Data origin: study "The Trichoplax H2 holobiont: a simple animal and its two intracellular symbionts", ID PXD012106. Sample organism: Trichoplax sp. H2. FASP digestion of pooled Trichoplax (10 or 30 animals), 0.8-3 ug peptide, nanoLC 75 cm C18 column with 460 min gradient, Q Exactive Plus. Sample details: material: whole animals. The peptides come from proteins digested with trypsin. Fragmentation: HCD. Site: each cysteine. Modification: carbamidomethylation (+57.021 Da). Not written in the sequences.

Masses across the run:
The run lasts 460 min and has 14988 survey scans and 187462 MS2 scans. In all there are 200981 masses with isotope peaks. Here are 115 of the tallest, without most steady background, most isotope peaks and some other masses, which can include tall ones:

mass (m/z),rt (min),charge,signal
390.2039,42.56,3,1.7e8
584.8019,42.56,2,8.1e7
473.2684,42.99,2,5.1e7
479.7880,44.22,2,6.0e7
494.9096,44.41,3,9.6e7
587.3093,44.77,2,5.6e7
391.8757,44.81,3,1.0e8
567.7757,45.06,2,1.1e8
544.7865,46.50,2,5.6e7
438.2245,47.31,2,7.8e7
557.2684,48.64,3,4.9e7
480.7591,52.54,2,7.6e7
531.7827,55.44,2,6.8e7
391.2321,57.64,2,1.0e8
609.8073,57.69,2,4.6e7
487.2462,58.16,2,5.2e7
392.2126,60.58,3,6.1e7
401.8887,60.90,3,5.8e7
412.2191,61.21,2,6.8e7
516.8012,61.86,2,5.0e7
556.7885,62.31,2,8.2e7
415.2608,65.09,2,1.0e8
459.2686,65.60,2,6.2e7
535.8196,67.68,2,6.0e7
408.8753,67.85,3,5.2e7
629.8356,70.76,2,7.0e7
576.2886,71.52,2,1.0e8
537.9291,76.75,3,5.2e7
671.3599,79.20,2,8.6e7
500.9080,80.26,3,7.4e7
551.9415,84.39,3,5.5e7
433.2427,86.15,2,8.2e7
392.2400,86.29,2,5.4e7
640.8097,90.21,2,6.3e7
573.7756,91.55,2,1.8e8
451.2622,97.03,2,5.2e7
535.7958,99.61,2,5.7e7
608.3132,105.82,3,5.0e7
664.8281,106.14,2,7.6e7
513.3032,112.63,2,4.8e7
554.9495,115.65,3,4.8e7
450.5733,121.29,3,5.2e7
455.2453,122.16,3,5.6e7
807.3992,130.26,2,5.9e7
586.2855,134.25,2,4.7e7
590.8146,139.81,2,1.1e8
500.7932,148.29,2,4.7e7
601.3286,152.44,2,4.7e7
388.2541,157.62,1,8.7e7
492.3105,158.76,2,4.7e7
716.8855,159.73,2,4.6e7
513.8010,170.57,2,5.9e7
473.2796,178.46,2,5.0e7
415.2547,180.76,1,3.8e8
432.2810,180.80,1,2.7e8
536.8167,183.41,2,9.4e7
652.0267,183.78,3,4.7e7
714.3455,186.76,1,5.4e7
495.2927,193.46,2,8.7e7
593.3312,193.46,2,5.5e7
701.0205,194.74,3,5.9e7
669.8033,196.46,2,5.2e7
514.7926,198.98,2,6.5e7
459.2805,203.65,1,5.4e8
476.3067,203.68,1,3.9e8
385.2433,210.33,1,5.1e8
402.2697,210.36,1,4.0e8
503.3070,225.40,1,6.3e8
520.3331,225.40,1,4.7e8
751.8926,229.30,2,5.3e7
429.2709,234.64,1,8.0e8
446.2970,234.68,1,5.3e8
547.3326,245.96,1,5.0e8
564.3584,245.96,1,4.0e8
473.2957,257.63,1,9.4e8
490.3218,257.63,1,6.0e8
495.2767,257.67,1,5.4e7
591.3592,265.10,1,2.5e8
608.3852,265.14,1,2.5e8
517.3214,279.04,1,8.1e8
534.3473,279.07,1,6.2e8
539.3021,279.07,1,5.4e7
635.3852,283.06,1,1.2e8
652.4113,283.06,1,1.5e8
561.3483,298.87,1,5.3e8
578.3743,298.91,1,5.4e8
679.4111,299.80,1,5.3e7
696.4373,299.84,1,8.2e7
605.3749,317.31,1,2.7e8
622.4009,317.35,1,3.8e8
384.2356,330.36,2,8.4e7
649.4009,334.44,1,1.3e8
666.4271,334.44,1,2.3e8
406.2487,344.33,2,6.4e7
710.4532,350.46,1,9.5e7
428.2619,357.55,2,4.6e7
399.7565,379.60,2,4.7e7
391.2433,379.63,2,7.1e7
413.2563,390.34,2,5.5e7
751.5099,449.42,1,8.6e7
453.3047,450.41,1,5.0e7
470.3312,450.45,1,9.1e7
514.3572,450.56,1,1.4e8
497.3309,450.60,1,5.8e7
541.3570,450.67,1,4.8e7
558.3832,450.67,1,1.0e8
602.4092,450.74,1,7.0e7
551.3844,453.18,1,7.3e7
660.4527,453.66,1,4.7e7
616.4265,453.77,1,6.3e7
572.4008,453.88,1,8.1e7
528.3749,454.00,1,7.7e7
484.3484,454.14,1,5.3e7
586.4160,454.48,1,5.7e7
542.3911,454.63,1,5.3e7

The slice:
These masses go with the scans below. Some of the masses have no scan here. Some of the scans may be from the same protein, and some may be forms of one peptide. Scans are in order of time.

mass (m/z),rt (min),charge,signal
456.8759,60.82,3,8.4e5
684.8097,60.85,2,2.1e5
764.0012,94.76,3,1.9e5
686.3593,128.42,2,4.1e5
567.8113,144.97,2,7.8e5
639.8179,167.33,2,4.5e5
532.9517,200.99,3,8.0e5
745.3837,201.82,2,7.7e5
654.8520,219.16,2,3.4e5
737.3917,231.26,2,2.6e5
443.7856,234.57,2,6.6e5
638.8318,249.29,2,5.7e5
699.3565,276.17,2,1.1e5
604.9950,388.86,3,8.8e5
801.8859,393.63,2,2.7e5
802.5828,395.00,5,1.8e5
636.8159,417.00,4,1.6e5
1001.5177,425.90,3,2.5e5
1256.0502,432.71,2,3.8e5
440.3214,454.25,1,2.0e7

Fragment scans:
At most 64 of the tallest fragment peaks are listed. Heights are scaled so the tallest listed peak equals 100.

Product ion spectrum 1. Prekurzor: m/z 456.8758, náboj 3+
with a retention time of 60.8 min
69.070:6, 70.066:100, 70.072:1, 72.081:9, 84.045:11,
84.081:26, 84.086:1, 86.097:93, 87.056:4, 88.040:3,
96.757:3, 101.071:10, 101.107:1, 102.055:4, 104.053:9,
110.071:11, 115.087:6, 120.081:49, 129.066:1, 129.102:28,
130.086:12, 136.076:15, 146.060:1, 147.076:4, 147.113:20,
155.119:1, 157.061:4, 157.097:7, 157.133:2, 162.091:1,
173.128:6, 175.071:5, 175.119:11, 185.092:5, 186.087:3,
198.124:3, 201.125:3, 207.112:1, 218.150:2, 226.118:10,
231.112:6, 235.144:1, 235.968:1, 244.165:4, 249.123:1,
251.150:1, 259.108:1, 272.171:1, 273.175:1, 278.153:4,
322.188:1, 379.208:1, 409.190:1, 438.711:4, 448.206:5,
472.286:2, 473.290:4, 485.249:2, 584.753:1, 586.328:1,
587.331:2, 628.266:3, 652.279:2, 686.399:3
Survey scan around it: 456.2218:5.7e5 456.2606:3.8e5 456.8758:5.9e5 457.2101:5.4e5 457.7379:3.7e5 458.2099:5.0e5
Top candidate: ISSDDAKNEMMK [very strong]
Assigned peaks:
147.113 y1+
278.153 y2+
409.190 y3+
652.279 y5+
584.753 y10++
628.266 y11++
201.125 b2+
129.102 y1-H2O+
130.086 y1-NH3+
173.128 a2+
84.045 immonium E-H2O
84.081 immonium K-NH3
86.097 immonium L/I
87.056 immonium N
88.040 immonium D
101.107 immonium K
102.055 immonium E
104.053 immonium M

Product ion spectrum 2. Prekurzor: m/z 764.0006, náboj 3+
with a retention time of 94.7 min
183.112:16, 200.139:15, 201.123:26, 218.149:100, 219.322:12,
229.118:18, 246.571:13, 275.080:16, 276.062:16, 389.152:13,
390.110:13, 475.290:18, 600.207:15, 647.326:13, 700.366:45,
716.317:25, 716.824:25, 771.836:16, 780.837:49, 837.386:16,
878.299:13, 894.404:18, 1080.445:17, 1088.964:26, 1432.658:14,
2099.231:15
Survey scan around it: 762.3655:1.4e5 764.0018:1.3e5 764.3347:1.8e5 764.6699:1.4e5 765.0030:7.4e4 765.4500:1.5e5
Top candidate: IDCNNLETTSDDHQLNSDAK [strong]
Assigned peaks:
218.149 y2+
647.326 y6+
716.317 y13++
780.837 y14++
837.386 y15++
894.404 y16++
1088.964 y19++
229.118 b2+
389.152 b3+
200.139 y2-H2O+
771.836 y14-H2O++
1080.445 y19-NH3++
600.207 b5-NH3+
201.123 a2+
275.080 internal CN
276.062 internal DC
390.110 internal DCN
716.824 y13++ isotope

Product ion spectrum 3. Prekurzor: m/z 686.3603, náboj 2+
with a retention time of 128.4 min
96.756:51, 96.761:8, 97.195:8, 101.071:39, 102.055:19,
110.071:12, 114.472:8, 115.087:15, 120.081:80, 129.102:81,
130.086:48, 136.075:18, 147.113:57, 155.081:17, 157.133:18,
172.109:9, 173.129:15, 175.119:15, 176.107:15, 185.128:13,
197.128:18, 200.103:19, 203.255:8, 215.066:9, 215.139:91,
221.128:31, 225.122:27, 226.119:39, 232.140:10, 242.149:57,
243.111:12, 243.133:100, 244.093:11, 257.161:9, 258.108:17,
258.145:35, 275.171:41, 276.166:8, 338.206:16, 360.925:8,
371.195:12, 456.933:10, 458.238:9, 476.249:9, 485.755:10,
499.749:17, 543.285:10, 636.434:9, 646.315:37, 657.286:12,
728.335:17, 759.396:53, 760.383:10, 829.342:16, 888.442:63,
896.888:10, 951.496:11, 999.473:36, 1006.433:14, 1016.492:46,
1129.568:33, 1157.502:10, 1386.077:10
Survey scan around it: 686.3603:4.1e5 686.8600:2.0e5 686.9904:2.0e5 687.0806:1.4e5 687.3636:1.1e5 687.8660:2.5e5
Top candidate: ELLQEINEQQK [very strong]
Assigned peaks:
147.113 y1+
275.171 y2+
646.315 y5+
759.396 y6+
888.442 y7+
1016.492 y8+
243.133 b2+
129.102 y1-H2O+
130.086 y1-NH3+
257.161 y2-H2O+
258.145 y2-NH3+
371.195 y6-H2O++
999.473 y8-NH3+
499.749 y8-H2O++
225.122 b2-H2O+
338.206 b3-H2O+
102.055 a1+
215.139 a2+
242.149 internal LQ
244.093 internal NE
258.108 internal QE
101.071 immonium Q

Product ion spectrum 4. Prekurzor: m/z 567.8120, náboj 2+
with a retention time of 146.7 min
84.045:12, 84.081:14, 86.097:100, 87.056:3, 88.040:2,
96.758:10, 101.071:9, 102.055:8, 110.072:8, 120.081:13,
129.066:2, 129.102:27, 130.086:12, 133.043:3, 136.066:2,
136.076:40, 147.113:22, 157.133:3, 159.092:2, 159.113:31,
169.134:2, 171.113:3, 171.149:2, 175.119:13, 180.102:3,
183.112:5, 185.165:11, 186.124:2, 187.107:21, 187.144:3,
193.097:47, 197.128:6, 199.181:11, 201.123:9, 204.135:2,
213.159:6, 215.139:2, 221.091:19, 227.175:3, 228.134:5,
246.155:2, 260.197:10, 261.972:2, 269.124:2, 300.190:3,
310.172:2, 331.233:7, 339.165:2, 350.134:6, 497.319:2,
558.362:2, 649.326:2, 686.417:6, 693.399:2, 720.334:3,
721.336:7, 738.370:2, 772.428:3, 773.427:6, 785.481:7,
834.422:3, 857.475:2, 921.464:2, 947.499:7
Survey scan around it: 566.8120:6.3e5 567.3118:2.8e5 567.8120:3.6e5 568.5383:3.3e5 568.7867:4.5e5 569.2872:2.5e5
Top candidate: GYEVQNLALK [very strong]
Assigned peaks:
147.113 y1+
260.197 y2+
331.233 y3+
558.362 y5+
686.417 y6+
785.481 y7+
221.091 b2+
350.134 b3+
129.102 y1-H2O+
130.086 y1-NH3+
193.097 a2+
228.134 internal VQ
84.045 immonium E-H2O
84.081 immonium K-NH3
86.097 immonium L/I
87.056 immonium N
101.071 immonium Q
102.055 immonium E
136.076 immonium Y

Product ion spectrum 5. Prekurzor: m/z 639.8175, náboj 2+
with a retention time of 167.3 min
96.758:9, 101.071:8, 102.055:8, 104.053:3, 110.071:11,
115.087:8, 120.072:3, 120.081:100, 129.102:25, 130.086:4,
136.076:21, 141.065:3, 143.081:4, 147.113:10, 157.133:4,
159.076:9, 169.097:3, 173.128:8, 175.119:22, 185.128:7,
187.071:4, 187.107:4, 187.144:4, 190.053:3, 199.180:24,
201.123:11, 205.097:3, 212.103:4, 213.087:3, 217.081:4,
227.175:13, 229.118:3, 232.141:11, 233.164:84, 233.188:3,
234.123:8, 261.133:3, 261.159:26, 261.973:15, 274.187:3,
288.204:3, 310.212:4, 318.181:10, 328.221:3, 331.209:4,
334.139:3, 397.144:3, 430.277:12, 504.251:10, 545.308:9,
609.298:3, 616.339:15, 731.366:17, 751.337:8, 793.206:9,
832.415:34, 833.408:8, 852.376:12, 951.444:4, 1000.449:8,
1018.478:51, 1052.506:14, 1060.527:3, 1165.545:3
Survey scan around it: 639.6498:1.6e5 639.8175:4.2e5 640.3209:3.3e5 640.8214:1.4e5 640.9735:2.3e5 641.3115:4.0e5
Top candidate: LFGETDADVVGR [very strong]
Assigned peaks:
175.119 y1+
232.141 y2+
331.209 y3+
430.277 y4+
545.308 y5+
616.339 y6+
731.366 y7+
832.415 y8+
1018.478 y10+
1165.545 y11+
261.159 b2+
318.181 b3+
233.164 a2+
159.076 internal GE-CO
187.071 internal GE
205.097 internal FG
217.081 internal TD
334.139 internal FGE
102.055 immonium E
120.081 immonium F

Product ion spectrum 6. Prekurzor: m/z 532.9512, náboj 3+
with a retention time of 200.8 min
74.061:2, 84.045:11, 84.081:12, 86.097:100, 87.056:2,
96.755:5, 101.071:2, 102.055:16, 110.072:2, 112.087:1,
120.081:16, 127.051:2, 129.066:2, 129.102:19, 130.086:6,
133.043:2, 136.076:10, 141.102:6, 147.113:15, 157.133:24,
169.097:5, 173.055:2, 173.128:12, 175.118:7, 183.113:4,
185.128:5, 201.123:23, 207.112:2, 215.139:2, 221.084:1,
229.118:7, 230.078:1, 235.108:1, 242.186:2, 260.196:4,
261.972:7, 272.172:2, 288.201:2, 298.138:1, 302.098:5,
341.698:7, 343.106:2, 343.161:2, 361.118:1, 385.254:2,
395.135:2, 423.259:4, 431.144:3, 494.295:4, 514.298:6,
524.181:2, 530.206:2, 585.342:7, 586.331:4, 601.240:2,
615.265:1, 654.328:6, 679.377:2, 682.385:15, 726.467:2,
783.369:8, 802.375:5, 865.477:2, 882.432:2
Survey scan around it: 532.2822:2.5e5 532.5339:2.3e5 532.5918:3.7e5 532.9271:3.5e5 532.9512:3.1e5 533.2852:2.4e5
Top candidate: LKLDGCDLPAELPR [very strong]
Assigned peaks:
175.118 y1+
272.172 y2+
385.254 y3+
514.298 y4+
585.342 y5+
682.385 y6+
341.698 y6++
242.186 b2+
802.375 b7+
654.328 b12-H2O++
298.138 internal PAE
84.045 immonium E-H2O
84.081 immonium K-NH3
86.097 immonium L/I
102.055 immonium E
112.087 immonium R-NH3
133.043 immonium C(cam)

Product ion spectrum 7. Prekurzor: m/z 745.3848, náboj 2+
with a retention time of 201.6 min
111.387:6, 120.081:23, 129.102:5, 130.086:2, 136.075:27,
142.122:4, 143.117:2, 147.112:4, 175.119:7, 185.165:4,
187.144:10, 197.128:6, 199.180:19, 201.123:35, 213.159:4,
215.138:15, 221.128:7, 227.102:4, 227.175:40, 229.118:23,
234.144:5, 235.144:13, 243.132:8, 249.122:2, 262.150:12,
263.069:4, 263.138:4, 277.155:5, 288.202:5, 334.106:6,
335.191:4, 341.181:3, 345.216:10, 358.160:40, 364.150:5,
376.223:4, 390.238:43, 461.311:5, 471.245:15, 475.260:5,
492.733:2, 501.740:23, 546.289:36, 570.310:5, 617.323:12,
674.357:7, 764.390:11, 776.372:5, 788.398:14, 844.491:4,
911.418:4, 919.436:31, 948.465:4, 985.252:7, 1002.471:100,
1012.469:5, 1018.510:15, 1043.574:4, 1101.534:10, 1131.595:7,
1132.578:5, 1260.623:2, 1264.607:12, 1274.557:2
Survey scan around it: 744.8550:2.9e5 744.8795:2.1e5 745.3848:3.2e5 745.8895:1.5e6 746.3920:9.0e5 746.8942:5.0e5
Top candidate: DIELVMNQANVSR via the M+1 peak [strong]
Assigned peaks:
175.119 y1+
262.150 y2+
475.260 y4+
546.289 y5+
674.357 y6+
788.398 y7+
919.436 y8+
1018.510 y9+
1131.595 y10+
1260.623 y11+
229.118 b2+
358.160 b3+
471.245 b4+
570.310 b5+
201.123 a2+
Probably co-isolated: LTFDTM(ox)FAPNTSK [z=2] - y1+ 147.112, b2+ 215.138, y2+ 234.144, y3+ 335.191, y6+ 617.323, y7+ 764.390, y9+ 1012.469

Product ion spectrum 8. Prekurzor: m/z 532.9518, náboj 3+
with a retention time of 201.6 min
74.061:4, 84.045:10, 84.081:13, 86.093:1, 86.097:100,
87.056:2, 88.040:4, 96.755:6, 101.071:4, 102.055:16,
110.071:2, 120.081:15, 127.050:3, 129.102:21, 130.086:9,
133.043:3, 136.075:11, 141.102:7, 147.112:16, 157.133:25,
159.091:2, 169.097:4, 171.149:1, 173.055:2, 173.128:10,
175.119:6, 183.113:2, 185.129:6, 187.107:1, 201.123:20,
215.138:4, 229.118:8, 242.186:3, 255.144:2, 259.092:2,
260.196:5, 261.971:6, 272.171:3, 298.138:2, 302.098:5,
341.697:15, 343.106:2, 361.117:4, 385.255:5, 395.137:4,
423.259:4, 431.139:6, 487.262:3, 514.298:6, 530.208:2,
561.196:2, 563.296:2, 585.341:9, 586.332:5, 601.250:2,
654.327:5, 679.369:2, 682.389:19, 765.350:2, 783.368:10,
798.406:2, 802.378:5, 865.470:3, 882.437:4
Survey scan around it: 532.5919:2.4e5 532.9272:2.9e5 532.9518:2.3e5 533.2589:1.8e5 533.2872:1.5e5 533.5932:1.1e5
Same precursor as scan 6. Shared peaks include that scan's b7+, y1+, y2+, y3+, y4+, y5+, y6+ and y6++.
Top candidate: LKLDGCDLPAELPR [very strong]
Assigned peaks:
175.119 y1+
272.171 y2+
385.255 y3+
514.298 y4+
585.341 y5+
682.389 y6+
341.697 y6++
242.186 b2+
802.378 b7+
255.144 y2-NH3+
298.138 internal PAE
84.045 immonium E-H2O
84.081 immonium K-NH3
86.097 immonium L/I
88.040 immonium D
102.055 immonium E
133.043 immonium C(cam)

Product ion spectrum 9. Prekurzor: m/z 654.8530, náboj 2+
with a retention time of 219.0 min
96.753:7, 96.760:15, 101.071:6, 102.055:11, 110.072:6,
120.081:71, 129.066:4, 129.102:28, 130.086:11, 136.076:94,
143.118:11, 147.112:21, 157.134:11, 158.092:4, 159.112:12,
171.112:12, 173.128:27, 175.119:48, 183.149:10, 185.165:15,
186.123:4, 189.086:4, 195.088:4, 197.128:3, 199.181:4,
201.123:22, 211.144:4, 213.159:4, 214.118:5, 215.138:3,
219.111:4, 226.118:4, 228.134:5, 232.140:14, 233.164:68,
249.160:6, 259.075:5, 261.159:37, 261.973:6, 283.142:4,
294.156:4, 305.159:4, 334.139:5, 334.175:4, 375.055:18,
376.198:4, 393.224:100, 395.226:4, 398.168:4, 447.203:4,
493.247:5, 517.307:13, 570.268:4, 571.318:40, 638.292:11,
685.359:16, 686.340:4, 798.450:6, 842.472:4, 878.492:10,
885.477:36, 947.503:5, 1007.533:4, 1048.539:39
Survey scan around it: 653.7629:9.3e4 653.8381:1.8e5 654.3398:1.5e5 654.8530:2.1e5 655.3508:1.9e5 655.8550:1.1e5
Top candidate: IFYSLNPIEGR [very strong]
Assigned peaks:
175.119 y1+
232.140 y2+
571.318 y5+
685.359 y6+
798.450 y7+
885.477 y8+
1048.539 y9+
261.159 b2+
158.092 y1-NH3+
334.175 y6-H2O++
493.247 b4-H2O+
233.164 a2+
173.128 internal SL-CO
183.149 internal PI-CO
201.123 internal SL
211.144 internal PI
228.134 internal LN
398.168 internal FYS
102.055 immonium E
120.081 immonium F
136.076 immonium Y

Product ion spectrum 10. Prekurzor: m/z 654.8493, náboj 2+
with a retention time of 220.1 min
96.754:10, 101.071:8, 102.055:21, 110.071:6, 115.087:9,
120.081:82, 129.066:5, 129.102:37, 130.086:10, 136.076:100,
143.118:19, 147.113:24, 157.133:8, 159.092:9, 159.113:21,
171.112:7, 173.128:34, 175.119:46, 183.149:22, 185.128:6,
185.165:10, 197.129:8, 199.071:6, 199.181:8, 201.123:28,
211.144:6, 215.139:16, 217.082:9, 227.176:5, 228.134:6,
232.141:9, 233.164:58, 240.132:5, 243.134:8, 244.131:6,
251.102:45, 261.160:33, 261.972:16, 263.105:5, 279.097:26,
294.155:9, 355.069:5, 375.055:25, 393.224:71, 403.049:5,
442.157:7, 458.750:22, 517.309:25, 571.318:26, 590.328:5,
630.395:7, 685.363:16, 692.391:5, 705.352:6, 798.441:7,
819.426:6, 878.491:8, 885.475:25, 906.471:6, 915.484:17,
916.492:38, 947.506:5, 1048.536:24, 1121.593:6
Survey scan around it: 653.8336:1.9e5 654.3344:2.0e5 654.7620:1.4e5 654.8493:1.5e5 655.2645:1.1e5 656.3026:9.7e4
The same precursor as scan 9. The peaks in common include scan 9's b2+, y1+, y2+, y5+, y6+, y7+, y8+ and y9+.
Top candidate: IFYSLNPIEGR [very strong]
Assigned peaks:
175.119 y1+
232.141 y2+
571.318 y5+
685.363 y6+
798.441 y7+
885.475 y8+
1048.536 y9+
261.160 b2+
233.164 a2+
102.055 immonium E
120.081 immonium F
136.076 immonium Y

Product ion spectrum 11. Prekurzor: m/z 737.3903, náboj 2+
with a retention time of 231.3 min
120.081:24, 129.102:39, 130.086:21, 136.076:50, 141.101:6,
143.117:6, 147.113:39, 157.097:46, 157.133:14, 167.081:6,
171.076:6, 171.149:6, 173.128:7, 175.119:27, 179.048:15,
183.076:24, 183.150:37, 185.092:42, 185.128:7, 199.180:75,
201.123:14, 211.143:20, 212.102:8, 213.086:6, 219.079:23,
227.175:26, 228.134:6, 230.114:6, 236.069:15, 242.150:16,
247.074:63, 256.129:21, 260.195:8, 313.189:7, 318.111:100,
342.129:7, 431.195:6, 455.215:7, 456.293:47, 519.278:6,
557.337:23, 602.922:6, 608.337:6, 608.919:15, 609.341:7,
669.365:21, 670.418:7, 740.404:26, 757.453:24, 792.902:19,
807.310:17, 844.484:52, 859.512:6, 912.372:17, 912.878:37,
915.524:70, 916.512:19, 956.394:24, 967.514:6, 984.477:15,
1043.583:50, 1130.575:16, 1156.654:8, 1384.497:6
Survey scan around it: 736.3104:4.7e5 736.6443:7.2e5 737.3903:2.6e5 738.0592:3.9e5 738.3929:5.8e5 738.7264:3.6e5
Top candidate: DMALQASSLTPAIR [very strong]
Assigned peaks:
175.119 y1+
456.293 y4+
557.337 y5+
670.418 y6+
757.453 y7+
844.484 y8+
915.524 y9+
1043.583 y10+
1156.654 y11+
247.074 b2+
318.111 b3+
431.195 b4+
219.079 a2+

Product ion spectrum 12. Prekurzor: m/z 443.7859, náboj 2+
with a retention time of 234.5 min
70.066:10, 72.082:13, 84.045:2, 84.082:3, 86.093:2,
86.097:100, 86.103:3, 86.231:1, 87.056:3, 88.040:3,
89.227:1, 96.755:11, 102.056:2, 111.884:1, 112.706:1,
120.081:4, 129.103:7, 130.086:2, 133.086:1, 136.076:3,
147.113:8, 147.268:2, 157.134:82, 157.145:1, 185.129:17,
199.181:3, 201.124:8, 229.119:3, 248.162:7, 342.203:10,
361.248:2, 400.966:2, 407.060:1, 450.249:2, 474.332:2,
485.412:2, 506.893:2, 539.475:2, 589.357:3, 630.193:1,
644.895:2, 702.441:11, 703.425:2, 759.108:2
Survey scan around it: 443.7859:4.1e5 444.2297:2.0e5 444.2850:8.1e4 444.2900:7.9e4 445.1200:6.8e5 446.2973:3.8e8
Top candidate: AILDLLTK [very strong]
Assigned peaks:
147.113 y1+
248.162 y2+
361.248 y3+
474.332 y4+
589.357 y5+
702.441 y6+
185.129 b2+
129.103 y1-H2O+
130.086 y1-NH3+
157.134 a2+
201.124 internal LD-CO
229.119 internal LD
342.203 internal ILD
84.082 immonium K-NH3
86.097 immonium L/I
88.040 immonium D

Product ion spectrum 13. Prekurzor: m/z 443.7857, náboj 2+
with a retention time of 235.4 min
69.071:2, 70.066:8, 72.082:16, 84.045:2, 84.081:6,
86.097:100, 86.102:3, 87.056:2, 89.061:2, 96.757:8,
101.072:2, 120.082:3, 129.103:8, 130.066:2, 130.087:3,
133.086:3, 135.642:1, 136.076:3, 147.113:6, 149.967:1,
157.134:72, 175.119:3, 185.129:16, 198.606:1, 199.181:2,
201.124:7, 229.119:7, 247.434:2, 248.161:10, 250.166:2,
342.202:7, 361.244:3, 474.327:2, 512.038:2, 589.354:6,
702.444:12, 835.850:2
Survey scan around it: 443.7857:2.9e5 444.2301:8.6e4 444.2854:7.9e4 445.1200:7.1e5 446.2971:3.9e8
Same precursor as scan 12. Shared peaks include scan 12's b2+, y1+, y2+, y3+, y4+, y5+ and y6+.
Top candidate: AILDLLTK [very strong]
Assigned peaks:
147.113 y1+
248.161 y2+
361.244 y3+
474.327 y4+
589.354 y5+
702.444 y6+
185.129 b2+
129.103 y1-H2O+
130.087 y1-NH3+
157.134 a2+
201.124 internal LD-CO
229.119 internal LD
342.202 internal ILD
84.081 immonium K-NH3
86.097 immonium L/I

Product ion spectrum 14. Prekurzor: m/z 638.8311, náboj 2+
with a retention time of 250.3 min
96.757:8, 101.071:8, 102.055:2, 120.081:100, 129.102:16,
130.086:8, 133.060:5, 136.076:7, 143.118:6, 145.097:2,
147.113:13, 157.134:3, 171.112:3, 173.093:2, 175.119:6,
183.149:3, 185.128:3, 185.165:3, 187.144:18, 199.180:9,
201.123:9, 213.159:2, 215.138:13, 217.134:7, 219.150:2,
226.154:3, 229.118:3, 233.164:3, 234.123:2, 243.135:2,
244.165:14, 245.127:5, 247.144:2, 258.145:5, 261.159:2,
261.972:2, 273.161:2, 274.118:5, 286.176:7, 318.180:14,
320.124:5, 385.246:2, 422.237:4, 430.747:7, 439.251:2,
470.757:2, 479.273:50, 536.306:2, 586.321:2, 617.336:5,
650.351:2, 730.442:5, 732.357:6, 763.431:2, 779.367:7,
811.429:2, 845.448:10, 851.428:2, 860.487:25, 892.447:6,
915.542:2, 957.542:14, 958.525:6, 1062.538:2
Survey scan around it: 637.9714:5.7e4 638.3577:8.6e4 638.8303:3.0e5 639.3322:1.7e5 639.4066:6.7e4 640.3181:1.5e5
Top candidate: GDFPPIEVFQK [very strong]
Assigned peaks:
147.113 y1+
422.237 y3+
650.351 y5+
763.431 y6+
860.487 y7+
430.747 y7++
957.542 y8+
479.273 y8++
320.124 b3+
129.102 y1-H2O+
130.086 y1-NH3+
258.145 y2-NH3+
470.757 y8-NH3++
201.123 internal EV-CO
215.138 internal IE-CO
217.134 internal FP-CO
219.150 internal VF-CO
229.118 internal EV
243.135 internal IE
245.127 internal FP
247.144 internal VF
536.306 internal PPIEV
586.321 internal PIEVF
101.071 immonium Q
102.055 immonium E
120.081 immonium F

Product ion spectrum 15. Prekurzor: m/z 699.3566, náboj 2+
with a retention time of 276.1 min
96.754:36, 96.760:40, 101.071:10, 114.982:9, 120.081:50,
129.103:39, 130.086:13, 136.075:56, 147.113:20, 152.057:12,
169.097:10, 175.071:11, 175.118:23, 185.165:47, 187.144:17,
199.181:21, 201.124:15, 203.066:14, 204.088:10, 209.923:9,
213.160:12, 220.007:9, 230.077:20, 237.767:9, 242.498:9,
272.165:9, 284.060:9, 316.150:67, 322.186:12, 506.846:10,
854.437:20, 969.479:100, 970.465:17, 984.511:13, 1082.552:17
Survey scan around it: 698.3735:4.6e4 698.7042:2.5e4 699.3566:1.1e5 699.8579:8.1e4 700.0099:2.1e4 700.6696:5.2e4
Top candidate: SDLIDYQQLFR [very strong]
Assigned peaks:
175.118 y1+
322.186 y2+
854.437 y6+
969.479 y7+
1082.552 y8+
203.066 b2+
316.150 b3+
175.071 a2+
101.071 immonium Q
120.081 immonium F
136.075 immonium Y

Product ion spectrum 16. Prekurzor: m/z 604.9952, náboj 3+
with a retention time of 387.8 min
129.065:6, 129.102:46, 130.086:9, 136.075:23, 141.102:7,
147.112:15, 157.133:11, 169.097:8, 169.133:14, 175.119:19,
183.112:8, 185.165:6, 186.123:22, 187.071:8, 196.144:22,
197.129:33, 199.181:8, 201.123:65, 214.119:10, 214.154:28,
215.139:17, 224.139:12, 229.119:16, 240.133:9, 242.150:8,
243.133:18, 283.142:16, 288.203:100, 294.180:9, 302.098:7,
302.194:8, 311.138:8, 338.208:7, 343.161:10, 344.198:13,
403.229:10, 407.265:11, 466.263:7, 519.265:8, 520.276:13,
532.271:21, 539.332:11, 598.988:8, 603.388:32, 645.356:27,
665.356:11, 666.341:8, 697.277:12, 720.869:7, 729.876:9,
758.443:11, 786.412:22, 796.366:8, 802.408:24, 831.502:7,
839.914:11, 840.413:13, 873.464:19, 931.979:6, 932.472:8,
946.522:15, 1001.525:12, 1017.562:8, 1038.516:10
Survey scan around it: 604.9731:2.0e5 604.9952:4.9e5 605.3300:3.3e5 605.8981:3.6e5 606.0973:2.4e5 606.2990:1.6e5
Top candidate: QLLEAEKQDLLEDLR [very strong]
Assigned peaks:
175.119 y1+
288.203 y2+
403.229 y3+
532.271 y4+
645.356 y5+
758.443 y6+
873.464 y7+
1001.525 y8+
665.356 y11++
729.876 y12++
786.412 y13++
242.150 b2+
720.869 y12-H2O++
224.139 b2-H2O+
338.208 b3-NH3+
466.263 b4-H2O+
666.341 b6-H2O+
1038.516 b9-NH3+
519.265 b9-H2O++
214.154 a2+
598.988 precursor-H2O+++

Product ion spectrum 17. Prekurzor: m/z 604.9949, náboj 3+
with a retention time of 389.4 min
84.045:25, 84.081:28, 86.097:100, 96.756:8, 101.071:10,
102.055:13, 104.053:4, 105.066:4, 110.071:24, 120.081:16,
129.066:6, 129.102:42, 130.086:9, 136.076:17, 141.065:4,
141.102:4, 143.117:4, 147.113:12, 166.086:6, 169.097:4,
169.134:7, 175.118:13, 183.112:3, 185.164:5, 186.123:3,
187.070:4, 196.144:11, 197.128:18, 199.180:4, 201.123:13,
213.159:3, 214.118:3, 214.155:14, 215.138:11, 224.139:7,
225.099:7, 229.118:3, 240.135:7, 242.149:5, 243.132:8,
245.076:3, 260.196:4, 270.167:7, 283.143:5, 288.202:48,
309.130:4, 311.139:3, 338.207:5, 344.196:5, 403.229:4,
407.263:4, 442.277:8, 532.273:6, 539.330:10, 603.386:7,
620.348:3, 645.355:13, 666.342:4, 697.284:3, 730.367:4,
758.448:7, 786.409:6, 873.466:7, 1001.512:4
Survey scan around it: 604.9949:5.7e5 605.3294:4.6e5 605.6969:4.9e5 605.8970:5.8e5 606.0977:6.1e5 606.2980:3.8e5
Same precursor as scan 16, but 2 min later. Recurring here: scan 16's b2+, y1+, y2+, y3+, y4+, y5+, y7+ and y13++.
Top candidate: QLLEAEKQDLLEDLR [very strong]
Assigned peaks:
175.118 y1+
288.202 y2+
403.229 y3+
532.273 y4+
645.355 y5+
873.466 y7+
786.409 y13++
242.149 b2+
224.139 b2-H2O+
338.207 b3-NH3+
666.342 b6-H2O+
101.071 a1+
214.155 a2+
84.045 immonium E-H2O
84.081 immonium K-NH3
86.097 immonium L/I
102.055 immonium E

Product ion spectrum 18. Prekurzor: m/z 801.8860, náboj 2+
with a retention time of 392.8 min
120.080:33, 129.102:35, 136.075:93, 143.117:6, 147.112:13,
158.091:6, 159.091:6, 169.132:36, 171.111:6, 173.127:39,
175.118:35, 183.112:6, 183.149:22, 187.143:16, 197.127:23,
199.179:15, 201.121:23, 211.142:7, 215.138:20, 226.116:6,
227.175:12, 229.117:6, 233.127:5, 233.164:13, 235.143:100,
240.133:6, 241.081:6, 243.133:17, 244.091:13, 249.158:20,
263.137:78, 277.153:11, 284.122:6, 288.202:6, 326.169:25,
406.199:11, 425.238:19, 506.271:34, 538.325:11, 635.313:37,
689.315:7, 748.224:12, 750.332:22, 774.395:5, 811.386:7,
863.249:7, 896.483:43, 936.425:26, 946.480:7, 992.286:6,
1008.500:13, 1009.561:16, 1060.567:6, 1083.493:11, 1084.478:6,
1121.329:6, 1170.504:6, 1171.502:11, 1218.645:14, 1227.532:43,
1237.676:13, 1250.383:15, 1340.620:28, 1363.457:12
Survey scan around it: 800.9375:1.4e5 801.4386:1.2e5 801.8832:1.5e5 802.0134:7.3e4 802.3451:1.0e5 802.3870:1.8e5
Top candidate: VYIGSFWDEPFSR [very strong]
Assigned peaks:
175.118 y1+
506.271 y4+
635.313 y5+
750.332 y6+
936.425 y7+
1083.493 y8+
1170.504 y9+
1227.532 y10+
1340.620 y11+
263.137 b2+
158.091 y1-NH3+
235.143 a2+
143.117 internal IG-CO
171.111 internal IG
249.158 internal YI-CO
277.153 internal YI
120.080 immonium F
136.075 immonium Y
159.091 immonium W

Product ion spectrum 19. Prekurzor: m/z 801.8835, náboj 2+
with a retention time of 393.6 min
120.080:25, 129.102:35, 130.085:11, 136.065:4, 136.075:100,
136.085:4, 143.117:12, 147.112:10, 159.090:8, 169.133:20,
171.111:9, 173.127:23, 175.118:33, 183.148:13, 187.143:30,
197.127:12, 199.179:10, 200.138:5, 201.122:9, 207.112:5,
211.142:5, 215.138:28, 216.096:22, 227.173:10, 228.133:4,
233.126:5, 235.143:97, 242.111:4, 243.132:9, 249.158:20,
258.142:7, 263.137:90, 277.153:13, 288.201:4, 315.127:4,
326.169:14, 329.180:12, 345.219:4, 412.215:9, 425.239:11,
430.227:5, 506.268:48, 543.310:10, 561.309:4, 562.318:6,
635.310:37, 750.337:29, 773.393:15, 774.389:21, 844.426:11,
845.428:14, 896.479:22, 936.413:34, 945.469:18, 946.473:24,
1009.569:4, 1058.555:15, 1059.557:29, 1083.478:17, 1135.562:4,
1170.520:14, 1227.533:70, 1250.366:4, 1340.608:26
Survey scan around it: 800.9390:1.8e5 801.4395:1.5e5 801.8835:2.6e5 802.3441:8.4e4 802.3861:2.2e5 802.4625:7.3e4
The same precursor as scan 18. Recurring here: that scan's y4+, y5+, y6+, y7+, y8+, y9+, y10+ and y11+.
Top candidate: VYIGSFWDEPFSR [very strong]
Assigned peaks:
175.118 y1+
506.268 y4+
635.310 y5+
750.337 y6+
936.413 y7+
1083.478 y8+
1170.520 y9+
1227.533 y10+
1340.608 y11+
263.137 b2+
235.143 a2+
143.117 internal IG-CO
171.111 internal IG
249.158 internal YI-CO
258.142 internal IGS
277.153 internal YI
120.080 immonium F
136.075 immonium Y
159.090 immonium W

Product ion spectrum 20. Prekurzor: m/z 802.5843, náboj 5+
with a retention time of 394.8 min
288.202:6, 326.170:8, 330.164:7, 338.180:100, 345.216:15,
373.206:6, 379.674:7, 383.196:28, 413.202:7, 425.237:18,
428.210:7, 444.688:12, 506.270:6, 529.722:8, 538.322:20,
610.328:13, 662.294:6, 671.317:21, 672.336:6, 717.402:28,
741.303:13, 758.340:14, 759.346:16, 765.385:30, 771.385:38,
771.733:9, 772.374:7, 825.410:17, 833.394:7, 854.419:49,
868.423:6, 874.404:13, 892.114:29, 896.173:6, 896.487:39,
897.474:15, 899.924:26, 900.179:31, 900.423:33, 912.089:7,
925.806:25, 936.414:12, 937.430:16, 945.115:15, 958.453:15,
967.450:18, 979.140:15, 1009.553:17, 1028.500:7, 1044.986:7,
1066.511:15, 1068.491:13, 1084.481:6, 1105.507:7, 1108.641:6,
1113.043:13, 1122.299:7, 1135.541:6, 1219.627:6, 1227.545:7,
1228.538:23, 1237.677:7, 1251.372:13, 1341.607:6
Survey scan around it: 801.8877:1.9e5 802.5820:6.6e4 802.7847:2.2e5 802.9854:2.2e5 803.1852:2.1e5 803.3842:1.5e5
Top candidate: VSPEPSTDNFCTISYGENDKLLPGHALVSDPSKDYR [strong]
Assigned peaks:
338.180 y2+
765.385 y6+
383.196 y6++
967.450 y8+
1066.511 y9+
771.385 y14++
825.410 y22+++
854.419 y23+++
892.114 y24+++
925.806 y25+++
979.140 y26+++
413.202 b4+
428.210 internal DPSK

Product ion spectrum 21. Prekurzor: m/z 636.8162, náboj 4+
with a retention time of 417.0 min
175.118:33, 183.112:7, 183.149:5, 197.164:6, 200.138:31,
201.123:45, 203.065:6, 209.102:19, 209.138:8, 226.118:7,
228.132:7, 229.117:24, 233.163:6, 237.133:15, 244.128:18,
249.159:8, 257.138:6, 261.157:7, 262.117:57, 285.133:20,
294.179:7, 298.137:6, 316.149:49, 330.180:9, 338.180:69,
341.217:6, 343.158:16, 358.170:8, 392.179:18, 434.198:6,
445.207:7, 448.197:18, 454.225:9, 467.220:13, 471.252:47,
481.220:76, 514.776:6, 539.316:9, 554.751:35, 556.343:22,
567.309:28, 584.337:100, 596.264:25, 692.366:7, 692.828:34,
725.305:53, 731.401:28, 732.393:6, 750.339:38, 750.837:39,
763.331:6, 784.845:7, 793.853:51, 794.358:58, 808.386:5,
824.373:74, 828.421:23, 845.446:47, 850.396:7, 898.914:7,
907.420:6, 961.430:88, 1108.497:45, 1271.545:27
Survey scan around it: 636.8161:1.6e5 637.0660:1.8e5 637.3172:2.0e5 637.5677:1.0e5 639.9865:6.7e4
Top candidate: KDNLIFNLSDIYFHVEEEYR [very strong]
Assigned peaks:
175.118 y1+
338.180 y2+
467.220 y3+
596.264 y4+
725.305 y5+
824.373 y6+
961.430 y7+
481.220 y7++
1108.497 y8+
554.751 y8++
692.828 y10++
750.339 y11++
793.853 y12++
850.396 y13++
907.420 y14++
244.128 b2+
358.170 b3+
471.252 b4+
584.337 b5+
731.401 b6+
845.446 b7+
784.845 y12-H2O++
226.118 b2-H2O+
454.225 b4-NH3+
567.309 b5-NH3+
828.421 b7-NH3+
514.776 b9-NH3++
556.343 a5+
183.112 internal LS-H2O
200.138 internal NL-CO
201.123 internal LS
203.065 internal SD
209.138 internal HV-CO
228.132 internal NL
229.117 internal DI
233.163 internal IF-CO
237.133 internal HV
257.138 internal FH-CO
261.157 internal IF
262.117 internal FN
285.133 internal FH
298.137 internal LSD-H2O
316.149 internal LSD
341.217 internal NLI
343.158 internal DNL
392.179 internal DIY
448.197 internal YFH
750.837 y11++ isotope
794.358 y12++ isotope

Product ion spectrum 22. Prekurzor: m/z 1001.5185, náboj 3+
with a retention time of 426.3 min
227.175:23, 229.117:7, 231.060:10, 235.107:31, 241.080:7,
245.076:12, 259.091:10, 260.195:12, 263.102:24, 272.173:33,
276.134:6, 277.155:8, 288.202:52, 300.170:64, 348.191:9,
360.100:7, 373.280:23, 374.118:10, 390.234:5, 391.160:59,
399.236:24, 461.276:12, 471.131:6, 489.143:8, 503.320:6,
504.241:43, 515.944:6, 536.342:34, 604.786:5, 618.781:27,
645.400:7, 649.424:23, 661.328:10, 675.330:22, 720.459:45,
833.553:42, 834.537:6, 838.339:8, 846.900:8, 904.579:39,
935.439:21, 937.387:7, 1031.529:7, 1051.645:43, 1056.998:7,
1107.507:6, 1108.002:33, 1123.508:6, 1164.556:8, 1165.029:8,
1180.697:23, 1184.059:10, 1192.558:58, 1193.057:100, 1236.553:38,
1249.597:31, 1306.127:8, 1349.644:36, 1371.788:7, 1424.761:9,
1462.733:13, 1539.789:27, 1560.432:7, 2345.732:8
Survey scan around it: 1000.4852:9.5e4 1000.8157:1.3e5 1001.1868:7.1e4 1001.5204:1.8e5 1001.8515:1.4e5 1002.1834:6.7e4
Top candidate: IWVLADHDGDNLLDDEEFALALYLIK via the M+1 peak [strong]
Assigned peaks:
260.195 y2+
373.280 y3+
536.342 y4+
649.424 y5+
720.459 y6+
833.553 y7+
904.579 y8+
1051.645 y9+
1180.697 y10+
1424.761 y12+
1539.789 y13+
300.170 b2+
399.236 b3+
504.241 b9++
1236.553 b11+
618.781 b11++
1349.644 b12+
675.330 b12++
1462.733 b13+
846.900 b15++
1306.127 b23-H2O++
272.173 a2+
227.175 internal LL
229.117 internal LD
231.060 internal DD
241.080 internal EE-H2O
245.076 internal DE
259.091 internal EE
277.155 internal LY
348.191 internal ALY
360.100 internal DDE
374.118 internal DEE
390.234 internal LYL
461.276 internal LALY
489.143 internal DDEE
503.320 internal LYLI

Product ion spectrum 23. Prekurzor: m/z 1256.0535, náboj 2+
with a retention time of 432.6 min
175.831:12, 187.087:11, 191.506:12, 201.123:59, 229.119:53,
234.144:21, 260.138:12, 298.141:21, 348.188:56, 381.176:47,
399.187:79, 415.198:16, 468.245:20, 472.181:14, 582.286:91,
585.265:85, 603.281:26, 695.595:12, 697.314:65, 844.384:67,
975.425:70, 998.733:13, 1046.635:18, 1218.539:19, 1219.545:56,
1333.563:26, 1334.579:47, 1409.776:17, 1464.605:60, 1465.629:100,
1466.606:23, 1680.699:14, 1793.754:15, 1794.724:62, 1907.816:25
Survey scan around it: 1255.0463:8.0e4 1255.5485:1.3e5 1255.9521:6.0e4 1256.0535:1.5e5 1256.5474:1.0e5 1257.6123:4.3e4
Top candidate: no confident match

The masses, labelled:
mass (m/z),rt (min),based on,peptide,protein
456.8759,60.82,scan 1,ISSDDAKNEMMK,EH domain-containing protein (B3RY77)
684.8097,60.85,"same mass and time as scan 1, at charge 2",ISSDDAKNEMMK,EH domain-containing protein (B3RY77)
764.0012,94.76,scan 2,IDCNNLETTSDDHQLNSDAK,Cilia- and flagella-associated protein 70 (B3RKW6)
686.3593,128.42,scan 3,ELLQEINEQQK,Cilia- and flagella-associated protein 70 (B3RKW6)
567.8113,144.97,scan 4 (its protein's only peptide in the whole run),GYEVQNLALK,Proteasome activator complex subunit 4 C-terminal domain-containing protein (B3RKW2) (rests on one peptide)
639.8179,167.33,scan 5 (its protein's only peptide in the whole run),LFGETDADVVGR,Pre-mRNA-splicing factor 18 (B3RUV7) (rests on one peptide)
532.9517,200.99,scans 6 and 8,LKLDGCDLPAELPR,EH domain-containing protein (B3RY77)
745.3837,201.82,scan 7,DIELVMNQANVSR via the M+1 peak,NAC-A/B domain-containing protein (B3S8H1)
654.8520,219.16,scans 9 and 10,IFYSLNPIEGR,EH domain-containing protein (B3RY77)
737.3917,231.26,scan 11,DMALQASSLTPAIR,EH domain-containing protein (B3RY77)
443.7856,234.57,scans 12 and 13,AILDLLTK,EH domain-containing protein (B3RY77)
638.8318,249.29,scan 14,GDFPPIEVFQK,EH domain-containing protein (B3RY77)
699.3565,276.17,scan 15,SDLIDYQQLFR,EH domain-containing protein (B3RY77)
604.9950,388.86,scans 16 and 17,QLLEAEKQDLLEDLR,EH domain-containing protein (B3RY77)
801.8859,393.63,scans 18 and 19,VYIGSFWDEPFSR,EH domain-containing protein (B3RY77)
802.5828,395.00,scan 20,VSPEPSTDNFCTISYGENDKLLPGHALVSDPSKDYR,EH domain-containing protein (B3RY77)
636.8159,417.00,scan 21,KDNLIFNLSDIYFHVEEEYR,EH domain-containing protein (B3RY77)
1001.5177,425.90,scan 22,IWVLADHDGDNLLDDEEFALALYLIK via the M+1 peak,EH domain-containing protein (B3RY77)
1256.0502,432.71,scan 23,unlabelled,-
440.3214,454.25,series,"probably a PEG-type polymer or detergent, one of a series with steps of C2H4O",-

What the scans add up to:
- Scans 1, 6, 8, 9, 10, 11, 12, 13, 14, 15, 16, 17, 18, 19, 20, 21 and 22: 12 peptides of EH domain-containing protein (TRIADDRAFT_25492, B3RY77, Trichoplax adhaerens). These scans cover residues 82-117, 195-202, 214-224, 245-257, 265-279, 324-343, 347-357, 391-404, 445-467 and 478-517 of its 572 residues.
- Scans 2 and 3: 2 peptides of Cilia- and flagella-associated protein 70 (TRIADDRAFT_51790, B3RKW6, Trichoplax adhaerens). These scans cover residues 749-768 and 1110-1120 of its 1135 residues.